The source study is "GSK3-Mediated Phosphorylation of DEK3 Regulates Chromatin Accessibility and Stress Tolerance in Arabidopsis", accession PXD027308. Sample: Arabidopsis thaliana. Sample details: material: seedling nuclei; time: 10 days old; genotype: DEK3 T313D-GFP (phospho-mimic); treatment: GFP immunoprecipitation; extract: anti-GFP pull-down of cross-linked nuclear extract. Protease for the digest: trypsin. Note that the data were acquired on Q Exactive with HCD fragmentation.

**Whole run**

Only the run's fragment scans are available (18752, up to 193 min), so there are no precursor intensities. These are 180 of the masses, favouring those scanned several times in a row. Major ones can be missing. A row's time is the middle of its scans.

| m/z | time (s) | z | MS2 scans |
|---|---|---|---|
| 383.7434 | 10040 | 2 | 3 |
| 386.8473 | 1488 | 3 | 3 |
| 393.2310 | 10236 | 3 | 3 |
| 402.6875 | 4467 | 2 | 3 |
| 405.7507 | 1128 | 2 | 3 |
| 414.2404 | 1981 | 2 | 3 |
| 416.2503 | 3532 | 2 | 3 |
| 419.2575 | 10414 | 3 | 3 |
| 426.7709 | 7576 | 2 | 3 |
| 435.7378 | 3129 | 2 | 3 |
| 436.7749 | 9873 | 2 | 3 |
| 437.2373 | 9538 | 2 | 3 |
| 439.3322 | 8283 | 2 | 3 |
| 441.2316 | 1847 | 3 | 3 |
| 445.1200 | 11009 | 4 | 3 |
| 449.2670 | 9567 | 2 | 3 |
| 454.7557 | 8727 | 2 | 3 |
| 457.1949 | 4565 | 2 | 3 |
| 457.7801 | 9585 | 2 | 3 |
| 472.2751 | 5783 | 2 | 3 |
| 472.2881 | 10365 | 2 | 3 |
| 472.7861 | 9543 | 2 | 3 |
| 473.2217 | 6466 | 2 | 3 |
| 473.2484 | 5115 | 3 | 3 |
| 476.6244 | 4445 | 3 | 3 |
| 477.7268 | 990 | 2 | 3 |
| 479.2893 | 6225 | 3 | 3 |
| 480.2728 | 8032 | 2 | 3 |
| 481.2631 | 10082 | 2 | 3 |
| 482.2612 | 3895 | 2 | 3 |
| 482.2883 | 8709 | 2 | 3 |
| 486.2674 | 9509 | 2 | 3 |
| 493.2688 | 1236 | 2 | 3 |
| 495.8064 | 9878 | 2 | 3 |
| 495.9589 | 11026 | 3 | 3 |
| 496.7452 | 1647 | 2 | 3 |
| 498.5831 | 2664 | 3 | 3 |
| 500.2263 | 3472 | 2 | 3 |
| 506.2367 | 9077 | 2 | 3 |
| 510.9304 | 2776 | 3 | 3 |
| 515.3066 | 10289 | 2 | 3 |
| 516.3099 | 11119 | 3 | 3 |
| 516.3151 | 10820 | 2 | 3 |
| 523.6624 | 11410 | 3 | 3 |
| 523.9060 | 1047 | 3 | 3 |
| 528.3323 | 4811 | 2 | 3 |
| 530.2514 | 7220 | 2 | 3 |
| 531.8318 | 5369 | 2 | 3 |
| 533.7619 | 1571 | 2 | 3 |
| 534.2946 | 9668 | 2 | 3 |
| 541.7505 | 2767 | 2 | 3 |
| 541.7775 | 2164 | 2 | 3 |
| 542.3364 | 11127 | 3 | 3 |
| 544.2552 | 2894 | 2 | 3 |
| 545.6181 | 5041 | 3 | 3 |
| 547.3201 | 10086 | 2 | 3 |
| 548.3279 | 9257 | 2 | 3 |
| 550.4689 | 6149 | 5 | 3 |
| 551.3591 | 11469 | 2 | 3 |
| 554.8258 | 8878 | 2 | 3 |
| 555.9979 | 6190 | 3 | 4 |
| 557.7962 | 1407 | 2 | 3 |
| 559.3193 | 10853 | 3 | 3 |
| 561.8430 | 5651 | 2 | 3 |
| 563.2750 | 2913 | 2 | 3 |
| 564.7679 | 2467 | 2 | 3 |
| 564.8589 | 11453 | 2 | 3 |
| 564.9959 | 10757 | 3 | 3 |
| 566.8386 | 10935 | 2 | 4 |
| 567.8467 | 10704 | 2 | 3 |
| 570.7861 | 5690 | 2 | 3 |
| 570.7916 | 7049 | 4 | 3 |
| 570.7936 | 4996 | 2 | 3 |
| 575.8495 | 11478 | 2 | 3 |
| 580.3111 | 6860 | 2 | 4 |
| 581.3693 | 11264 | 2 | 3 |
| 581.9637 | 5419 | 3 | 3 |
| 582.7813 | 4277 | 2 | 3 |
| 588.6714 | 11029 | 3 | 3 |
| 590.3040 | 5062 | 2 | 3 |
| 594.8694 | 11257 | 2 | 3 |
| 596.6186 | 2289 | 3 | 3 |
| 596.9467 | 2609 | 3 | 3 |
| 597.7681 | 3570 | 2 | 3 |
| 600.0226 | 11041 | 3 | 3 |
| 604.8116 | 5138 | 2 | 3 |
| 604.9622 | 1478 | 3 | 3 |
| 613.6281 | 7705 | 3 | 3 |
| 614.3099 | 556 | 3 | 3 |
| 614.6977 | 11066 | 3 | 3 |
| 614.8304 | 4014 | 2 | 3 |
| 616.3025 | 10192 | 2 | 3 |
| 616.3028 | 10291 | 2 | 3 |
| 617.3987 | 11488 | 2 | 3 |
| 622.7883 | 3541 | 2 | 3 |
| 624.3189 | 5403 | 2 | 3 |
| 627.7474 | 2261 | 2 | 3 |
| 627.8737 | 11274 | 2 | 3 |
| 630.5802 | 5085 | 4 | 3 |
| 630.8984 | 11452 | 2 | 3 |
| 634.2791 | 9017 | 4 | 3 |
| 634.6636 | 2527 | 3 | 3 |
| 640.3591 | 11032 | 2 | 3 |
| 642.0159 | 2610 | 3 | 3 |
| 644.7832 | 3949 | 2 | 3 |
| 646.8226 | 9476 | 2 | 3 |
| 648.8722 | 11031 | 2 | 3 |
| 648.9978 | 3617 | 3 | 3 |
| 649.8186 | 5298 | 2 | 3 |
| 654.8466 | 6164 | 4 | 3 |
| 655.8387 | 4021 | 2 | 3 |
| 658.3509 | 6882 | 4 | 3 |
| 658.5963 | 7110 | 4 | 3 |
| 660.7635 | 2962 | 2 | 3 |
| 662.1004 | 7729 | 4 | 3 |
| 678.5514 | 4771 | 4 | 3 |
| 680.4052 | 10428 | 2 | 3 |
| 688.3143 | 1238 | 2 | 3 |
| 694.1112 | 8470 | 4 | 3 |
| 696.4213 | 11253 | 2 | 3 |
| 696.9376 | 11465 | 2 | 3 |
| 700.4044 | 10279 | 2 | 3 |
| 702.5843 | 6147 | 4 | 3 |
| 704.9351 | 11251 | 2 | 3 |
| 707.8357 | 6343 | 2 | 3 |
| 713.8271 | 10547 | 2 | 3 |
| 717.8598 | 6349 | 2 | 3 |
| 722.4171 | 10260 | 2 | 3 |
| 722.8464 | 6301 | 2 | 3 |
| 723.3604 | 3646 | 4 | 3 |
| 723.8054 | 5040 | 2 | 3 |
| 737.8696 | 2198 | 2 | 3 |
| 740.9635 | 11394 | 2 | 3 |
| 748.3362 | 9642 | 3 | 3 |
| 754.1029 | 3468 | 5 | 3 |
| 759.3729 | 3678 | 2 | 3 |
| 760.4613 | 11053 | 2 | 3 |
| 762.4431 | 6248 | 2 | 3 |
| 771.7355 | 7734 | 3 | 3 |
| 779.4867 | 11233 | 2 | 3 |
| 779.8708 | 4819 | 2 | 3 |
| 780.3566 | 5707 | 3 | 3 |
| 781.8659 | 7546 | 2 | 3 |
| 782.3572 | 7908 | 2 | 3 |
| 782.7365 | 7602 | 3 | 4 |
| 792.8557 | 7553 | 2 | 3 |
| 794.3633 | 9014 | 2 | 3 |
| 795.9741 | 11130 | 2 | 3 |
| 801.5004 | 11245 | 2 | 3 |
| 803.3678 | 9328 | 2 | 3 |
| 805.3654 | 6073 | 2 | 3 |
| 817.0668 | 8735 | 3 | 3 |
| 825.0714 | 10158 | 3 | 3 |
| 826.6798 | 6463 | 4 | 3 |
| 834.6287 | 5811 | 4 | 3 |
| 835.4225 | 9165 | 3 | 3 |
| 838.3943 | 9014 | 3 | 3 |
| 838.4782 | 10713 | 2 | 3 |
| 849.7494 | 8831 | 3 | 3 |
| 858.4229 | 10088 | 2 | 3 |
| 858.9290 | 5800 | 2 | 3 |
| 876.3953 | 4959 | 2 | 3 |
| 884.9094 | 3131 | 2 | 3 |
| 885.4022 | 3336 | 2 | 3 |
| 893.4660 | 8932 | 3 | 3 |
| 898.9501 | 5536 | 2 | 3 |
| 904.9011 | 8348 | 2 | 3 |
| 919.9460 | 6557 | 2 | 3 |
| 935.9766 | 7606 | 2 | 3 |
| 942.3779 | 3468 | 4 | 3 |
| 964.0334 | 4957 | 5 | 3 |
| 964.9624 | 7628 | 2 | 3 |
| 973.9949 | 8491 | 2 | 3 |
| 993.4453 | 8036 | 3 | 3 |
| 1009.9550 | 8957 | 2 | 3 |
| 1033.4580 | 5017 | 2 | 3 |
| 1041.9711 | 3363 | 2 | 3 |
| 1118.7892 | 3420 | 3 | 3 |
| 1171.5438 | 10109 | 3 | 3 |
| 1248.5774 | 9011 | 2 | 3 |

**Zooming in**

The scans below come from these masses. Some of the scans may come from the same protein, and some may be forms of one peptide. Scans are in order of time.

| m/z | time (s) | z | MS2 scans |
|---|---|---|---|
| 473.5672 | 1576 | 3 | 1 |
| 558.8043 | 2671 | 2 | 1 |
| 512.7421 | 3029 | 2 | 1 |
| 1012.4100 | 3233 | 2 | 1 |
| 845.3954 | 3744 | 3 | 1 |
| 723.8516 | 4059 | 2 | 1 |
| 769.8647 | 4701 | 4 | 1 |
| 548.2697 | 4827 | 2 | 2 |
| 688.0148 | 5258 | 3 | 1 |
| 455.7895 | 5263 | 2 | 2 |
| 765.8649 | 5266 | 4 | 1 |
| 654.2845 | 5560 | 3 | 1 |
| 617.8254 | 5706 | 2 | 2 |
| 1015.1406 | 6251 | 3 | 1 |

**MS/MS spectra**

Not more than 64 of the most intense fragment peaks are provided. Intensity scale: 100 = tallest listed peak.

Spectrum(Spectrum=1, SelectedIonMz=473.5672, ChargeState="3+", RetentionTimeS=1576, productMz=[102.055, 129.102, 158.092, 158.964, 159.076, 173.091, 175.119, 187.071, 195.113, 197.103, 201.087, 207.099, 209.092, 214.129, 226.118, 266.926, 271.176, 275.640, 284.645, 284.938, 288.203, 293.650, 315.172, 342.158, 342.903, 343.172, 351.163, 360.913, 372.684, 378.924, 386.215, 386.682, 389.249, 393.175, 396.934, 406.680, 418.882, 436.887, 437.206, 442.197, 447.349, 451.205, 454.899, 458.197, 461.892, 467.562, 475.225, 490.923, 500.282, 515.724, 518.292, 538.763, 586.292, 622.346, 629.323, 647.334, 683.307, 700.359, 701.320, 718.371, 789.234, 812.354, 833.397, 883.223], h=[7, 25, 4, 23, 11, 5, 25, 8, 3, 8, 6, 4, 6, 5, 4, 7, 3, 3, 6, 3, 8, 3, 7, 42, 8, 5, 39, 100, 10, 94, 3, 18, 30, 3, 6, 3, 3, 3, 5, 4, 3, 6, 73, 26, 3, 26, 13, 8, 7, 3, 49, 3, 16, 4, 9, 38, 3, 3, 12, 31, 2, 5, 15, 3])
Sequence: GREDKDAEETLR [confident, 99%]
Source protein: Glucose and ribitol dehydrogenase homolog 2 (At3g05260, Q9MA93)
Peak labels: 102.055 [imm E], 158.092 [y1-NH3], 159.076 [int(DA-CO)], 173.091 [int(AE-CO)], 175.119 [y1], 187.071 [int(DA)], 197.103 [b2-NH3], 201.087 [int(AE)], 214.129 [b2], 271.176 [y2-NH3], 284.645 [b5-H2O++], 288.203 [y2], 293.650 [b5++], 342.158 [b6-H2O++], 343.172 [b3], 351.163 [b6++], 386.682 [b7++], 389.249 [y3], 442.197 [b8-H2O++], 451.205 [b8++], 458.197 [b4], 467.562 [precursor-H2O+++], 500.282 [y4-H2O], 515.724 [b9++], 518.292 [y4], 538.763 [y9++], 586.292 [b5], 629.323 [y5-H2O], 647.334 [y5], 683.307 [b6-H2O], 700.359 [y6-H2O], 701.320 [b6], 718.371 [y6], 833.397 [y7]

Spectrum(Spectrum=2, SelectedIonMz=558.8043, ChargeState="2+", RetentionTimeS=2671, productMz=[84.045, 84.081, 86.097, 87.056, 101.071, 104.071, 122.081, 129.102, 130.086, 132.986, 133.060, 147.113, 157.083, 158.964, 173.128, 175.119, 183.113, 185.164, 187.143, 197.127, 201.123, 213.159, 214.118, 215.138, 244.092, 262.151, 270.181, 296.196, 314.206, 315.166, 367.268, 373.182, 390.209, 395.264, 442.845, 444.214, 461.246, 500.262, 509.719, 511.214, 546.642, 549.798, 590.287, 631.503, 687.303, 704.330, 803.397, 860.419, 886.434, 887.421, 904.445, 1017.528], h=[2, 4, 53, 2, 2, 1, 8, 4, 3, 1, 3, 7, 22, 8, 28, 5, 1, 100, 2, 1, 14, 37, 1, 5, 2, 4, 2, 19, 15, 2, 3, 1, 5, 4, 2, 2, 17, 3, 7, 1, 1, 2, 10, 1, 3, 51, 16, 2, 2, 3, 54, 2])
Sequence: VITVNEAQSR [confident, 99%]
Source protein: Glycine-rich RNA-binding protein 8 (RBG8, Q03251)
Peak labels: 84.045 [imm E-H2O], 86.097 [imm L/I], 87.056 [imm N], 101.071 [imm Q], 173.128 [int(TV-CO)], 175.119 [y1], 183.113 [int(TV-H2O)], 185.164 [a2], 187.143 [int(IT-CO)], 197.127 [int(IT-H2O)], 201.123 [int(TV)], 213.159 [b2], 214.118 [int(VN)], 215.138 [int(IT)], 244.092 [int(NE)], 262.151 [y2], 296.196 [b3-H2O], 314.206 [b3], 315.166 [int(TVN)], 373.182 [y3-NH3], 390.209 [y3], 395.264 [b4-H2O], 444.214 [y4-NH3], 461.246 [y4], 500.262 [y9-H2O++], 549.798 [precursor-H2O++], 590.287 [y5], 687.303 [y6-NH3], 704.330 [y6], 803.397 [y7], 886.434 [y8-H2O], 887.421 [y8-NH3], 904.445 [y8], 1017.528 [y9]

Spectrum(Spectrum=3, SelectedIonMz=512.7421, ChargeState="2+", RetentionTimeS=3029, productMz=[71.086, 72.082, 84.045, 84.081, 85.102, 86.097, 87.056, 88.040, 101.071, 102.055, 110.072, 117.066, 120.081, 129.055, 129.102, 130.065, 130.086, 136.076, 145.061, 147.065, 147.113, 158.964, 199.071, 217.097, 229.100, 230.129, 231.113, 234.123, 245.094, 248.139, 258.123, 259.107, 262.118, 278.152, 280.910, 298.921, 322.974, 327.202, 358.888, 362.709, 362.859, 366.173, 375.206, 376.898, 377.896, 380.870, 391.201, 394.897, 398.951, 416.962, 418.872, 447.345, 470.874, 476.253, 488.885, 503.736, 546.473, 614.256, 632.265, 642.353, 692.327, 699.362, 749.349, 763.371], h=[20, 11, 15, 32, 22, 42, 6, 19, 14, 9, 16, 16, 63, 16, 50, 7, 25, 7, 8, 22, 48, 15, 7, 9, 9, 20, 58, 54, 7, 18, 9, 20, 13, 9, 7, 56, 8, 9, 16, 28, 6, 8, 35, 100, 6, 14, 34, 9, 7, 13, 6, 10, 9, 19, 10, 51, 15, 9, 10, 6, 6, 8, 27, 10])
Sequence: QFGSETPMK [confident, 99%]
Source protein: Glucose and ribitol dehydrogenase homolog 2 (At3g05260, Q9MA93)
Peak labels: 84.045 [imm E-H2O], 84.081 [imm K-NH3], 101.071 [a1], 102.055 [imm E], 120.081 [imm F], 129.102 [y1-H2O], 130.086 [y1-NH3], 147.113 [y1], 248.139 [a2], 258.123 [b2-H2O], 259.107 [b2-NH3], 278.152 [y2], 366.173 [y7-H2O++], 375.206 [y3], 476.253 [y4], 503.736 [precursor-H2O++], 632.265 [b6-H2O], 692.327 [y6], 749.349 [y7]

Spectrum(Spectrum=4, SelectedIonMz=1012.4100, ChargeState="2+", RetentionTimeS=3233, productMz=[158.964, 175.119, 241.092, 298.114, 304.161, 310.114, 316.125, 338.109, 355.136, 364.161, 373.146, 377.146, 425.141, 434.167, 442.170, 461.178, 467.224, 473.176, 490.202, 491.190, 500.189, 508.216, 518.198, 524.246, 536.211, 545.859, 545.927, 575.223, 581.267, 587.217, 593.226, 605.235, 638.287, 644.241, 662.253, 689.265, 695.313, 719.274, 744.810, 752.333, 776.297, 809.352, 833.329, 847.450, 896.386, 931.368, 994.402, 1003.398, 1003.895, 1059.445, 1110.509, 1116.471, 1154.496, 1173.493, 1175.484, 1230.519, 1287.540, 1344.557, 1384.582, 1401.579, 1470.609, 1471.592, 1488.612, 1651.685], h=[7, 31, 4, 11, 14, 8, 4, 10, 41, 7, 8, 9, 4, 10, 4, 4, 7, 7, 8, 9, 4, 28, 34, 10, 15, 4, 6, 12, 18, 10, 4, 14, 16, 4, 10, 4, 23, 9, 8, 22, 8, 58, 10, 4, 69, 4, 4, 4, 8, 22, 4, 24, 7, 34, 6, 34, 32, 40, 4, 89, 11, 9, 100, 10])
Sequence: SGGGGGYSGGGGGGYSGGGGGGYER [confident, 99%]
Source protein: Glycine-rich RNA-binding protein 8 (RBG8, Q03251)
Peak labels: 175.119 [y1], 241.092 [b4-H2O], 298.114 [b5-H2O], 304.161 [y2], 316.125 [b5], 355.136 [b6-H2O], 373.146 [b6], 467.224 [y3], 508.216 [a7], 518.198 [b7-H2O], 524.246 [y4], 536.211 [b7], 581.267 [y5], 605.235 [b8-H2O], 638.287 [y6], 662.253 [b9-H2O], 695.313 [y7], 719.274 [b10-H2O], 744.810 [y18++], 752.333 [y8], 776.297 [b11-H2O], 809.352 [y9], 896.386 [y10], 931.368 [y23-H2O++], 1003.398 [precursor-H2O++], 1003.895 [precursor-NH3++], 1059.445 [y11], 1116.471 [y12], 1173.493 [y13], 1230.519 [y14], 1287.540 [y15], 1344.557 [y16], 1401.579 [y17], 1470.609 [y18-H2O], 1471.592 [y18-NH3], 1488.612 [y18], 1651.685 [y19]

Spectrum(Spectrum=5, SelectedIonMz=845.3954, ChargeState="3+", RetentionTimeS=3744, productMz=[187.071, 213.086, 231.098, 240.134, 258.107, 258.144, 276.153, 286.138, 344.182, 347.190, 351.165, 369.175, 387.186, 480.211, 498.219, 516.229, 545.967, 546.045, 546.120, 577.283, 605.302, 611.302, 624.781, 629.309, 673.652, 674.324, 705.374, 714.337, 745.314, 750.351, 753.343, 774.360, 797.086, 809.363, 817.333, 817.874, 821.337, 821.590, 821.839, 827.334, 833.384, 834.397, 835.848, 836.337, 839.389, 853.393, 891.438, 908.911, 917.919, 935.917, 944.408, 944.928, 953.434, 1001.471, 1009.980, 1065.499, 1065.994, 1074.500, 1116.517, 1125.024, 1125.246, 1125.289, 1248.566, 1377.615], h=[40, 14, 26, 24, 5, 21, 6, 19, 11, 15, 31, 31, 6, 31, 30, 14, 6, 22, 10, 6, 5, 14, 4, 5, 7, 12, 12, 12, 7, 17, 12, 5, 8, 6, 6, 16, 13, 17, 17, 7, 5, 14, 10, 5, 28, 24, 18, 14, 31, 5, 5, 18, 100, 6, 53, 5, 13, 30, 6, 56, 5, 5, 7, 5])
Sequence: EGVTEIAEAEKENNEGEKTEAEK [confident, 99%]
Source protein: Methyl-CpG-binding domain-containing protein 10 (MBD10, Q9XI36)
Peak labels: 187.071 [b2], 213.086 [int(TE-H2O)], 231.098 [int(TE)], 258.144 [a3], 276.153 [y2], 286.138 [b3], 344.182 [y6-H2O++], 347.190 [y3], 369.175 [b4-H2O], 387.186 [b4], 498.219 [b5-H2O], 516.229 [b5], 577.283 [y5], 611.302 [b6-H2O], 624.781 [y11++], 629.309 [b6], 705.374 [y6], 750.351 [y20+++], 753.343 [y13++], 809.363 [y14-NH3++], 817.874 [y14++], 839.389 [precursor-H2O+++], 853.393 [y15++], 891.438 [y8], 908.911 [y16-H2O++], 917.919 [y16++], 944.928 [y17-NH3++], 953.434 [y17++], 1001.471 [y18-NH3++], 1009.980 [y18++], 1065.499 [y19-H2O++], 1065.994 [y19-NH3++], 1074.500 [y19++], 1116.517 [y10-H2O], 1125.024 [y20++], 1248.566 [y11], 1377.615 [y12]

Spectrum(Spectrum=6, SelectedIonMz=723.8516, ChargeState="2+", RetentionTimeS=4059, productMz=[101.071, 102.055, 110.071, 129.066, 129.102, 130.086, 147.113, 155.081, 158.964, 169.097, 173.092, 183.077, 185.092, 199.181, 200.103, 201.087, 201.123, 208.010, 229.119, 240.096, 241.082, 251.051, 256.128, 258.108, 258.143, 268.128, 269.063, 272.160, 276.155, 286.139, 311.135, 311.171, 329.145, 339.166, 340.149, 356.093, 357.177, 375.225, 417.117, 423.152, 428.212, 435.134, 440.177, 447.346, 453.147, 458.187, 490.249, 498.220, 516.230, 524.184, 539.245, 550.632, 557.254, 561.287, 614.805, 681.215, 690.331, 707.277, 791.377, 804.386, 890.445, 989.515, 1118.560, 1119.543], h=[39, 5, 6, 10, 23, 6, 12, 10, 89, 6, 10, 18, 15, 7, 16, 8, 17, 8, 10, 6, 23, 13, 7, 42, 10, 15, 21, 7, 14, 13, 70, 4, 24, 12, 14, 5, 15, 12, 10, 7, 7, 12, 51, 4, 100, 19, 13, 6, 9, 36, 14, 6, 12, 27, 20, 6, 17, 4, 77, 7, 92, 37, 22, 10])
Sequence: EAQEVVTEADVEK [confident, 99%]
Source protein: Methyl-CpG-binding domain-containing protein 10 (MBD10, Q9XI36)
Peak labels: 101.071 [imm Q], 102.055 [a1], 129.102 [y1-H2O], 130.086 [y1-NH3], 147.113 [y1], 173.092 [a2], 183.077 [b2-H2O], 200.103 [int(AQ)], 201.087 [b2], 201.123 [int(VT)], 229.119 [int(EV)], 240.096 [int(QE-H2O)], 258.108 [int(QE)], 258.143 [y2-H2O], 276.155 [y2], 286.139 [int(ADV)], 311.135 [b3-H2O], 329.145 [b3], 339.166 [int(QEV-H2O)], 357.177 [int(QEV)], 375.225 [y3], 428.212 [int(AQEV)], 440.177 [b4-H2O], 458.187 [b4], 490.249 [y4], 539.245 [b5-H2O], 557.254 [b5], 561.287 [y5], 614.805 [y11-H2O++], 690.331 [y6], 791.377 [y7], 890.445 [y8], 989.515 [y9], 1118.560 [y10]

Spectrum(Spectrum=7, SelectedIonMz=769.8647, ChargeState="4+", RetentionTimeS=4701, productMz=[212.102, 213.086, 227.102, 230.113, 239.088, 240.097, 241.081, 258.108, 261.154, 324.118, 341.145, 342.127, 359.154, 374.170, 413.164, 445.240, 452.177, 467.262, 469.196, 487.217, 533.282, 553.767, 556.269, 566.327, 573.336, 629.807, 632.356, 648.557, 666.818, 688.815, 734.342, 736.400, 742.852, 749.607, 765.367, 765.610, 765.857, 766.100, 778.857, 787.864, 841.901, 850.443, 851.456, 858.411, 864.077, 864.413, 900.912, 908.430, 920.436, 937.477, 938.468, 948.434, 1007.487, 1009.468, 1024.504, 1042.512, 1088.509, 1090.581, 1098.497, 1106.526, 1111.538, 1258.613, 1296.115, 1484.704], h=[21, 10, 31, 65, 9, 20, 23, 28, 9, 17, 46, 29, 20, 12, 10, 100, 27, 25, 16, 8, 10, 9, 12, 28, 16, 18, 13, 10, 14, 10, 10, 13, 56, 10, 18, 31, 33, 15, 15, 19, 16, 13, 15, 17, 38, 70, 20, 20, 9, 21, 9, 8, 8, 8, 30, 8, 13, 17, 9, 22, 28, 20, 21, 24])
Sequence: QETQPGIQHVM(ox)EPTPEFSSSNYKPSNK [confident, 98%]
Source protein: Glucose and ribitol dehydrogenase homolog 2 (At3g05260, Q9MA93)
Peak labels: 227.102 [int(EP)], 230.113 [a2], 240.097 [b2-H2O], 241.081 [b2-NH3], 258.108 [b2], 261.154 [y2], 341.145 [b3-H2O], 342.127 [b3-NH3], 359.154 [b3], 374.170 [int(PEF)], 445.240 [y4], 452.177 [int(SSNY)], 469.196 [b4-H2O], 487.217 [b4], 533.282 [int(PGIQH)], 556.269 [y10++], 573.336 [y5], 629.807 [y11++], 632.356 [int(PGIQHV)], 688.815 [b12-H2O++], 734.342 [y13-NH3++], 736.400 [y6], 742.852 [y13++], 765.367 [precursor-H2O++++], 765.610 [precursor-NH3++++], 765.857 [precursor-NH3++++ isotope], 787.864 [b14-H2O++], 841.901 [y15++], 850.443 [y7], 864.077 [y23+++], 864.413 [b8-H2O], 900.912 [b16-H2O++], 920.436 [y8-NH3], 937.477 [y8], 1007.487 [y9-NH3], 1024.504 [y9], 1111.538 [y10], 1258.613 [y11], 1484.704 [y13]

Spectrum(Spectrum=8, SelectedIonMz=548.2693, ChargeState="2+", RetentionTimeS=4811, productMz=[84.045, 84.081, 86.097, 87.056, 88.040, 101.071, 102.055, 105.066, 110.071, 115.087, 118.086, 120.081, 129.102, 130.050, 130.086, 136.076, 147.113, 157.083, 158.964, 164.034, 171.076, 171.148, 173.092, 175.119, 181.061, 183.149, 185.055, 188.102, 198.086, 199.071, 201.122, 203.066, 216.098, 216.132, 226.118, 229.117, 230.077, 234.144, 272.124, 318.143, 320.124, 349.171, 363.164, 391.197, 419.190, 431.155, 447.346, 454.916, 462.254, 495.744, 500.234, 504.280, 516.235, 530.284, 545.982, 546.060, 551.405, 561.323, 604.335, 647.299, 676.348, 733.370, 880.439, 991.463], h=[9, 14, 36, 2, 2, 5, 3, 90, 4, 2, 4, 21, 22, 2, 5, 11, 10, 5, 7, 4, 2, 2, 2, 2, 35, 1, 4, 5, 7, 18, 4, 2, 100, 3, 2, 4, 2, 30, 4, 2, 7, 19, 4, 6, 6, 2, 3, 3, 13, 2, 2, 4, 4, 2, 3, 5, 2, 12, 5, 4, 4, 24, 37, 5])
Sequence: SQFGDVIDSK [confident, 99%]
Source protein: Glycine-rich RNA-binding protein 8 (RBG8, Q03251)
Peak labels: 84.045 [imm Q-NH3], 84.081 [imm K-NH3], 86.097 [imm L/I], 88.040 [imm D], 101.071 [imm Q], 120.081 [imm F], 129.102 [y1-H2O], 130.086 [y1-NH3], 147.113 [y1], 185.055 [int(DS-H2O)], 188.102 [a2], 198.086 [b2-H2O], 199.071 [b2-NH3], 201.122 [int(ID-CO)], 203.066 [int(DS)], 216.098 [b2], 216.132 [y2-H2O], 229.117 [int(ID)], 234.144 [y2], 272.124 [int(GDV)], 320.124 [int(FGD)], 349.171 [y3], 363.164 [b3], 419.190 [int(FGDV)], 462.254 [y4], 495.744 [y9-H2O++], 561.323 [y5], 676.348 [y6], 733.370 [y7], 880.439 [y8], 991.463 [y9-NH3]

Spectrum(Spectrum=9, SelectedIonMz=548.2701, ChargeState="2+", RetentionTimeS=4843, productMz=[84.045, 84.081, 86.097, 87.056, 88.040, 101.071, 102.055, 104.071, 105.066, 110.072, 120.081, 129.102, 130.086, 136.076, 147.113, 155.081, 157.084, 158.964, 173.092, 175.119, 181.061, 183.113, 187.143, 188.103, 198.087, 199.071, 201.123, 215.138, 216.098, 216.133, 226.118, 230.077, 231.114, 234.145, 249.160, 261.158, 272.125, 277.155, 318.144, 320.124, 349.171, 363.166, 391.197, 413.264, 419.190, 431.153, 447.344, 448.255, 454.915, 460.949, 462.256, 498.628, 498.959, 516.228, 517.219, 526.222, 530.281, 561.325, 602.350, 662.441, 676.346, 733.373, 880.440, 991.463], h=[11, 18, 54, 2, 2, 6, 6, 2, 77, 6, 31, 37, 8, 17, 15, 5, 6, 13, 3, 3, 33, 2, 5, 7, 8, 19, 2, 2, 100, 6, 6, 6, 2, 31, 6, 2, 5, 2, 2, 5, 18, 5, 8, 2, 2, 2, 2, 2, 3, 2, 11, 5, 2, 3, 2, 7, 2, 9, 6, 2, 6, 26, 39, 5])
Same precursor as scan 8. Shared peaks include that scan's y1, y2, y3, y4, y5, y6, y7 and y8.
Sequence: SQFGDVIDSK [confident, 99%]
Source protein: Glycine-rich RNA-binding protein 8 (RBG8, Q03251)
Peak labels: 84.045 [imm Q-NH3], 84.081 [imm K-NH3], 86.097 [imm L/I], 88.040 [imm D], 101.071 [imm Q], 120.081 [imm F], 129.102 [y1-H2O], 130.086 [y1-NH3], 147.113 [y1], 188.103 [a2], 198.087 [b2-H2O], 199.071 [b2-NH3], 216.098 [b2], 216.133 [y2-H2O], 234.145 [y2], 272.125 [int(GDV)], 320.124 [int(FGD)], 349.171 [y3], 363.166 [b3], 419.190 [int(FGDV)], 462.256 [y4], 561.325 [y5], 676.346 [y6], 733.373 [y7], 880.440 [y8]

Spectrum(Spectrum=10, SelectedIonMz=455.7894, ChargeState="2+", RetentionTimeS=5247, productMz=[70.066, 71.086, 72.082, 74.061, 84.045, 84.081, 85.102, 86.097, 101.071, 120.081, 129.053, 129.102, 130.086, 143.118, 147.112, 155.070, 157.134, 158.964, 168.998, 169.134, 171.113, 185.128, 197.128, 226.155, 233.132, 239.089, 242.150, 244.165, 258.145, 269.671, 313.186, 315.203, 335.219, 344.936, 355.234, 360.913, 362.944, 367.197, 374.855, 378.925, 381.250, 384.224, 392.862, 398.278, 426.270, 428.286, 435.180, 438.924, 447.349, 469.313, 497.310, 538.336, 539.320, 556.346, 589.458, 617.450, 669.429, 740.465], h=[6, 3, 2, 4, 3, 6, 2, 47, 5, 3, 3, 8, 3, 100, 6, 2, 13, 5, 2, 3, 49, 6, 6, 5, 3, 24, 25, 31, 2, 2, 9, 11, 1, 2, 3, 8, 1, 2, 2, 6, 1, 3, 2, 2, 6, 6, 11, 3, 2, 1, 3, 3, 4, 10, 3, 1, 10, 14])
Sequence: GLALQLAPK [confident, 99%]
Source protein: Glucose and ribitol dehydrogenase homolog 2 (At3g05260, Q9MA93)
Peak labels: 70.066 [imm P], 84.045 [imm Q-NH3], 84.081 [imm K-NH3], 86.097 [imm L/I], 101.071 [imm Q], 129.102 [y1-H2O], 130.086 [y1-NH3], 143.118 [a2], 147.112 [y1], 157.134 [int(LA-CO)], 171.113 [b2], 185.128 [int(LA)], 226.155 [y2-H2O], 242.150 [b3], 244.165 [y2], 313.186 [int(ALQ)], 315.203 [y3], 335.219 [y6++], 355.234 [b4], 426.270 [int(LALQ)], 428.286 [y4], 539.320 [y5-NH3], 556.346 [y5], 669.429 [y6], 740.465 [y7]

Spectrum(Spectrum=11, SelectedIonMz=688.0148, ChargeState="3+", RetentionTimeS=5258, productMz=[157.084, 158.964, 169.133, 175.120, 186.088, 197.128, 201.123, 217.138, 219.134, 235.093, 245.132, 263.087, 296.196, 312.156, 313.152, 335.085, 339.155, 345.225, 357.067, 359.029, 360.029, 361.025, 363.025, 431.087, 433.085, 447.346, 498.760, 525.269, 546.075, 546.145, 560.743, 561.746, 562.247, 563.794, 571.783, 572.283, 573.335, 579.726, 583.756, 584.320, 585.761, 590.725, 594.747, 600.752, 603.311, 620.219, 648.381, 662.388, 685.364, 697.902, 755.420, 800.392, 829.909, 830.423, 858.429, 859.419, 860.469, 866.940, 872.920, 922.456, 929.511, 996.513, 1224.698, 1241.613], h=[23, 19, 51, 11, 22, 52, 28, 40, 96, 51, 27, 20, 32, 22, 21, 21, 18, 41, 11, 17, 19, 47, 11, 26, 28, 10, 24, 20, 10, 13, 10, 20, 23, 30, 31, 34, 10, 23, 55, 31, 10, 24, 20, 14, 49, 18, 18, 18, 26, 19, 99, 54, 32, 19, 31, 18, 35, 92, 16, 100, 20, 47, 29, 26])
Sequence: VGSSSGKPTKPVVVADC[+45.9877]GQLS [probable, 90%]
Source protein: Peptidyl-prolyl cis-trans isomerase CYP18-3 (CYP18-3, P34790)
Peak labels: 201.123 [y2-H2O], 219.134 [y2], 296.196 [int(PVV)], 313.152 [b4-H2O], 335.085 [int(C[+45.9877]GQ)], 603.311 [b7], 662.388 [b14++], 697.902 [b15++], 755.420 [b16++], 829.909 [b17++], 858.429 [b18++], 922.456 [b19++], 929.511 [b10], 1224.698 [b13]

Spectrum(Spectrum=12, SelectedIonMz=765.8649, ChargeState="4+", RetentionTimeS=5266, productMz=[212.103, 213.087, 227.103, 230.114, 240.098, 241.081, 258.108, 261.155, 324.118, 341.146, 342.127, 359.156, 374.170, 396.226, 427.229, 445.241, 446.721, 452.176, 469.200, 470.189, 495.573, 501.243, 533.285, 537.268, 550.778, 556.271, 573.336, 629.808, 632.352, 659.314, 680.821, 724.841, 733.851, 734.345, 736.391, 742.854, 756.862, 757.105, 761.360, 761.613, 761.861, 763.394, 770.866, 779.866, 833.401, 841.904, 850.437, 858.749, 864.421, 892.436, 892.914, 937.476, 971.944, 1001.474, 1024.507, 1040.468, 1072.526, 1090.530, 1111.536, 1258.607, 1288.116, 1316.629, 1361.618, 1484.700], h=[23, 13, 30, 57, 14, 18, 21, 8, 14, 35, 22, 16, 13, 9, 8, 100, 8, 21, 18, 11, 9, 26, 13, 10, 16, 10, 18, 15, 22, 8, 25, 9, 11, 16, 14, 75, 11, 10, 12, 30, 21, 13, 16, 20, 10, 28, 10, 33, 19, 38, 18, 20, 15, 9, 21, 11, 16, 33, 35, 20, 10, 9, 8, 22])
Relative to scan 7, this peptide measures about 16.00 Da lighter. Recurring here: scan 7's y9, y10, y10++, y11, y11++, y13, y13++ and y15++. Shifted by that mass, divided by the ion's charge: scan 7's y23+++ to 858.749.
Sequence: QETQPGIQHVMEPTPEFSSSNYKPSNK [confident, 99%]
Source protein: Glucose and ribitol dehydrogenase homolog 2 (At3g05260, Q9MA93)
Peak labels: 227.103 [int(EP)], 230.114 [a2], 240.098 [b2-H2O], 241.081 [b2-NH3], 258.108 [b2], 261.155 [y2], 341.146 [b3-H2O], 342.127 [b3-NH3], 359.156 [b3], 374.170 [int(PEF)], 396.226 [int(QPGI)], 427.229 [y4-H2O], 445.241 [y4], 452.176 [int(SSNY)], 469.200 [b4-H2O], 470.189 [b4-NH3], 495.573 [y13+++], 501.243 [b9-H2O++], 533.285 [int(PGIQH)], 550.778 [b10-H2O++], 556.271 [y10++], 573.336 [y5], 629.808 [y11++], 632.352 [int(PGIQHV)], 680.821 [b12-H2O++], 733.851 [y13-H2O++], 734.345 [y13-NH3++], 736.391 [y6], 742.854 [y13++], 761.360 [precursor-H2O++++], 761.613 [precursor-NH3++++], 761.861 [precursor-NH3++++ isotope], 779.866 [b14-H2O++], 841.904 [y15++], 850.437 [y7], 858.749 [y23+++], 864.421 [b8-H2O], 892.914 [b16-H2O++], 937.476 [y8], 971.944 [y17++], 1001.474 [b9-H2O], 1024.507 [y9], 1111.536 [y10], 1258.607 [y11], 1361.618 [b12-NH3], 1484.700 [y13]

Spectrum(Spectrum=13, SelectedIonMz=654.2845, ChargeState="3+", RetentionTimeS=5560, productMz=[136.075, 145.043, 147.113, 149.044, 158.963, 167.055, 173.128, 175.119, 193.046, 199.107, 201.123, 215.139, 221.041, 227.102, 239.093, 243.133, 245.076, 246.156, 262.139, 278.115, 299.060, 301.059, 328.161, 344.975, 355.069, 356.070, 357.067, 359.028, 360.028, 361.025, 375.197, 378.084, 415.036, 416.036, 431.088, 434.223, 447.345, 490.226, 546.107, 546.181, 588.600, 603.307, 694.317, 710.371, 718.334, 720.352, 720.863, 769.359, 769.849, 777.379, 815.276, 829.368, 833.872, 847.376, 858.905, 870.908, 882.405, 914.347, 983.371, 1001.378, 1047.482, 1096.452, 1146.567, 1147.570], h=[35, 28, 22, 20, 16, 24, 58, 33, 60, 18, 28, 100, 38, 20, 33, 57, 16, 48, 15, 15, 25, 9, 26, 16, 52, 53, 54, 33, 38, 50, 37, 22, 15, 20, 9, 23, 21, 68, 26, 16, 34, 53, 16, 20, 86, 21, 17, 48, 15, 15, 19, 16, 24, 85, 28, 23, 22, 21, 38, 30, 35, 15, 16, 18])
Sequence: C[+45.9877]AAEQHEVSIEDIDEAR [probable, 90%]
Source protein: Glucose and ribitol dehydrogenase homolog 2 (At3g05260, Q9MA93)
Peak labels: 175.119 [y1], 193.046 [a2], 221.041 [b2], 246.156 [y2], 375.197 [y3], 490.226 [y4], 603.307 [y5], 718.334 [y6], 815.276 [b7], 829.368 [y7-H2O], 847.376 [y7], 870.908 [y15++], 914.347 [b8], 983.371 [b9-H2O], 1001.378 [b9], 1047.482 [y9], 1096.452 [b10-H2O], 1146.567 [y10], 1147.570 [y10 isotope]

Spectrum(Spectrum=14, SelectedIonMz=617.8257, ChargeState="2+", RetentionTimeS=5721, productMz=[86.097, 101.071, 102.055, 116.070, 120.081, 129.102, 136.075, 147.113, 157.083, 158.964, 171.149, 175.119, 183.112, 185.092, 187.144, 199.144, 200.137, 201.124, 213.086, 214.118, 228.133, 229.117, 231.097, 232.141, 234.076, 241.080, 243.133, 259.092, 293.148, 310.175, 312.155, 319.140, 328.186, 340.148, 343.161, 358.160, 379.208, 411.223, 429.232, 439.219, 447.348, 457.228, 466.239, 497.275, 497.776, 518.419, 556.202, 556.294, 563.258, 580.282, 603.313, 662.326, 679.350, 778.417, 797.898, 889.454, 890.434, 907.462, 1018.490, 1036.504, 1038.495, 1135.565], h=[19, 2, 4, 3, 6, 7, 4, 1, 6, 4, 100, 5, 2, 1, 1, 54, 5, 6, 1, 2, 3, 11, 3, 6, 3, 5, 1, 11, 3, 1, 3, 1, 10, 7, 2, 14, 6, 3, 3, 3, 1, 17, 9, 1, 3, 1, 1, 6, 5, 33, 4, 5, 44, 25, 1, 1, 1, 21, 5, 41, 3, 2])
Sequence: VVEEVVNSFGR [confident, 99%]
Source protein: Glucose and ribitol dehydrogenase homolog 2 (At3g05260, Q9MA93)
Peak labels: 102.055 [imm E], 120.081 [imm F], 171.149 [a2], 175.119 [y1], 199.144 [b2], 201.124 [int(VE-CO)], 214.118 [int(VN)], 229.117 [int(VE)], 231.097 [int(EE-CO)], 232.141 [y2], 241.080 [int(EE-H2O)], 259.092 [int(EE)], 310.175 [b3-H2O], 328.186 [b3], 340.148 [int(VEE-H2O)], 358.160 [int(VEE)], 379.208 [y3], 429.232 [a4], 439.219 [b4-H2O], 457.228 [b4], 466.239 [y4], 556.294 [b5], 563.258 [y5-NH3], 580.282 [y5], 662.326 [y6-NH3], 679.350 [y6], 778.417 [y7], 889.454 [y8-H2O], 890.434 [y8-NH3], 907.462 [y8], 1018.490 [y9-H2O], 1036.504 [y9], 1135.565 [y10]

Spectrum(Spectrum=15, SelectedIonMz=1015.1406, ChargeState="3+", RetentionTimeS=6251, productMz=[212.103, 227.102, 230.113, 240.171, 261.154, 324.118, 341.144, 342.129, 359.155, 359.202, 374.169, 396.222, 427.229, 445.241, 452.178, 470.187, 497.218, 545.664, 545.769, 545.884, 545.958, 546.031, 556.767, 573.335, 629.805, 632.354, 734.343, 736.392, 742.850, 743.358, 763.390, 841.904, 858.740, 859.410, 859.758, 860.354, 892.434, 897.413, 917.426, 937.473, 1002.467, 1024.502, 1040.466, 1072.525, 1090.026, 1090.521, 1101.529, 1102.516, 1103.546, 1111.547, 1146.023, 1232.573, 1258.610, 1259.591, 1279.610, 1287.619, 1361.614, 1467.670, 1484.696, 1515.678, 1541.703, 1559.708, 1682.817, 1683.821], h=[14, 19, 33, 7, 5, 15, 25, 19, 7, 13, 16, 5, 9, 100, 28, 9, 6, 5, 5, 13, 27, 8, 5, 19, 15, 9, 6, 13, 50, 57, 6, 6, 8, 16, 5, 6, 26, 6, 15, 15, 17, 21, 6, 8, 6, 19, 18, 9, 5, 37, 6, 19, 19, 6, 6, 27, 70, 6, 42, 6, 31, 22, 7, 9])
Against scan 12, the neutral mass is about 17.03 Da lighter. Recurring here: scan 12's y8, y9, y10, y11, y11++, y13, y13++ and y15++. Moved by the same mass: that scan's b3 to 342.129.
Sequence: (pyro)-QETQPGIQHVMEPTPEFSSSNYKPSNK [confident, 99%]
Source protein: Glucose and ribitol dehydrogenase homolog 2 (At3g05260, Q9MA93)
Peak labels: 212.103 [int(TQ-H2O)], 227.102 [int(EP)], 230.113 [int(TQ)], 261.154 [y2], 324.118 [b3-H2O], 341.144 [int(ETQ-H2O)], 342.129 [b3], 359.155 [int(ETQ)], 374.169 [int(PEF)], 396.222 [int(QPGI)], 427.229 [y4-H2O], 445.241 [y4], 452.178 [b4-H2O], 470.187 [b4], 497.218 [int(HVME)], 573.335 [y5], 629.805 [y11++], 632.354 [int(PGIQHV)], 734.343 [y13-NH3++], 736.392 [y6], 742.850 [y13++], 743.358 [y13++ isotope], 841.904 [y15++], 897.413 [y16-H2O++], 937.473 [y8], 1002.467 [b9], 1024.502 [y9], 1101.529 [b10], 1111.547 [y10], 1232.573 [b11], 1258.610 [y11], 1287.619 [y23++], 1361.614 [b12], 1467.670 [y13-NH3], 1484.696 [y13], 1541.703 [b14-H2O], 1559.708 [b14], 1682.817 [y15], 1683.821 [y15 isotope]

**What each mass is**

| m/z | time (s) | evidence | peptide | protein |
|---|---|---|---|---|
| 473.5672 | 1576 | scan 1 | GREDKDAEETLR | At3g05260 |
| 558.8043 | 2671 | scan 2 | VITVNEAQSR | RBG8 |
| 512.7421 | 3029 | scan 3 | QFGSETPMK | At3g05260 |
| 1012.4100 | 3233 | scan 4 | SGGGGGYSGGGGGGYSGGGGGGYER | RBG8 |
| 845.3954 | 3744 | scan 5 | EGVTEIAEAEKENNEGEKTEAEK | MBD10 |
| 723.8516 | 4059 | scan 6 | EAQEVVTEADVEK | MBD10 |
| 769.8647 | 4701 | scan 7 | QETQPGIQHVM(ox)EPTPEFSSSNYKPSNK | At3g05260 |
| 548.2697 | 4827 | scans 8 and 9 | SQFGDVIDSK | RBG8 |
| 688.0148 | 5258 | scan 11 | VGSSSGKPTKPVVVADC[+45.9877]GQLS | CYP18-3 |
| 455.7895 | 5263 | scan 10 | GLALQLAPK | At3g05260 |
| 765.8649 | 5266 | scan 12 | QETQPGIQHVMEPTPEFSSSNYKPSNK | At3g05260 |
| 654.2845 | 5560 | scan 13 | C[+45.9877]AAEQHEVSIEDIDEAR | At3g05260 |
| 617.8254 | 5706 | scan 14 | VVEEVVNSFGR | At3g05260 |
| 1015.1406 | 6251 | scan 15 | (pyro)-QETQPGIQHVMEPTPEFSSSNYKPSNK | At3g05260 |

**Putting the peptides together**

- Scans 1, 3, 7, 10, 12, 13, 14 and 15: 6 peptides of Glucose and ribitol dehydrogenase homolog 2 (At3g05260, Q9MA93). These scans cover residues 10-36, 73-84, 113-123, 130-146, 206-214 and 242-250 of its 289 residues.
- Scans 2, 4, 8 and 9: 3 peptides of Glycine-rich RNA-binding protein 8 (RBG8, Q03251). These scans cover residues 27-36, 76-85 and 103-127 of its 169 residues.
- Scans 5 and 6: 2 peptides of Methyl-CpG-binding domain-containing protein 10 (MBD10, Q9XI36). These scans cover residues 146-168 and 248-260 of its 384 residues.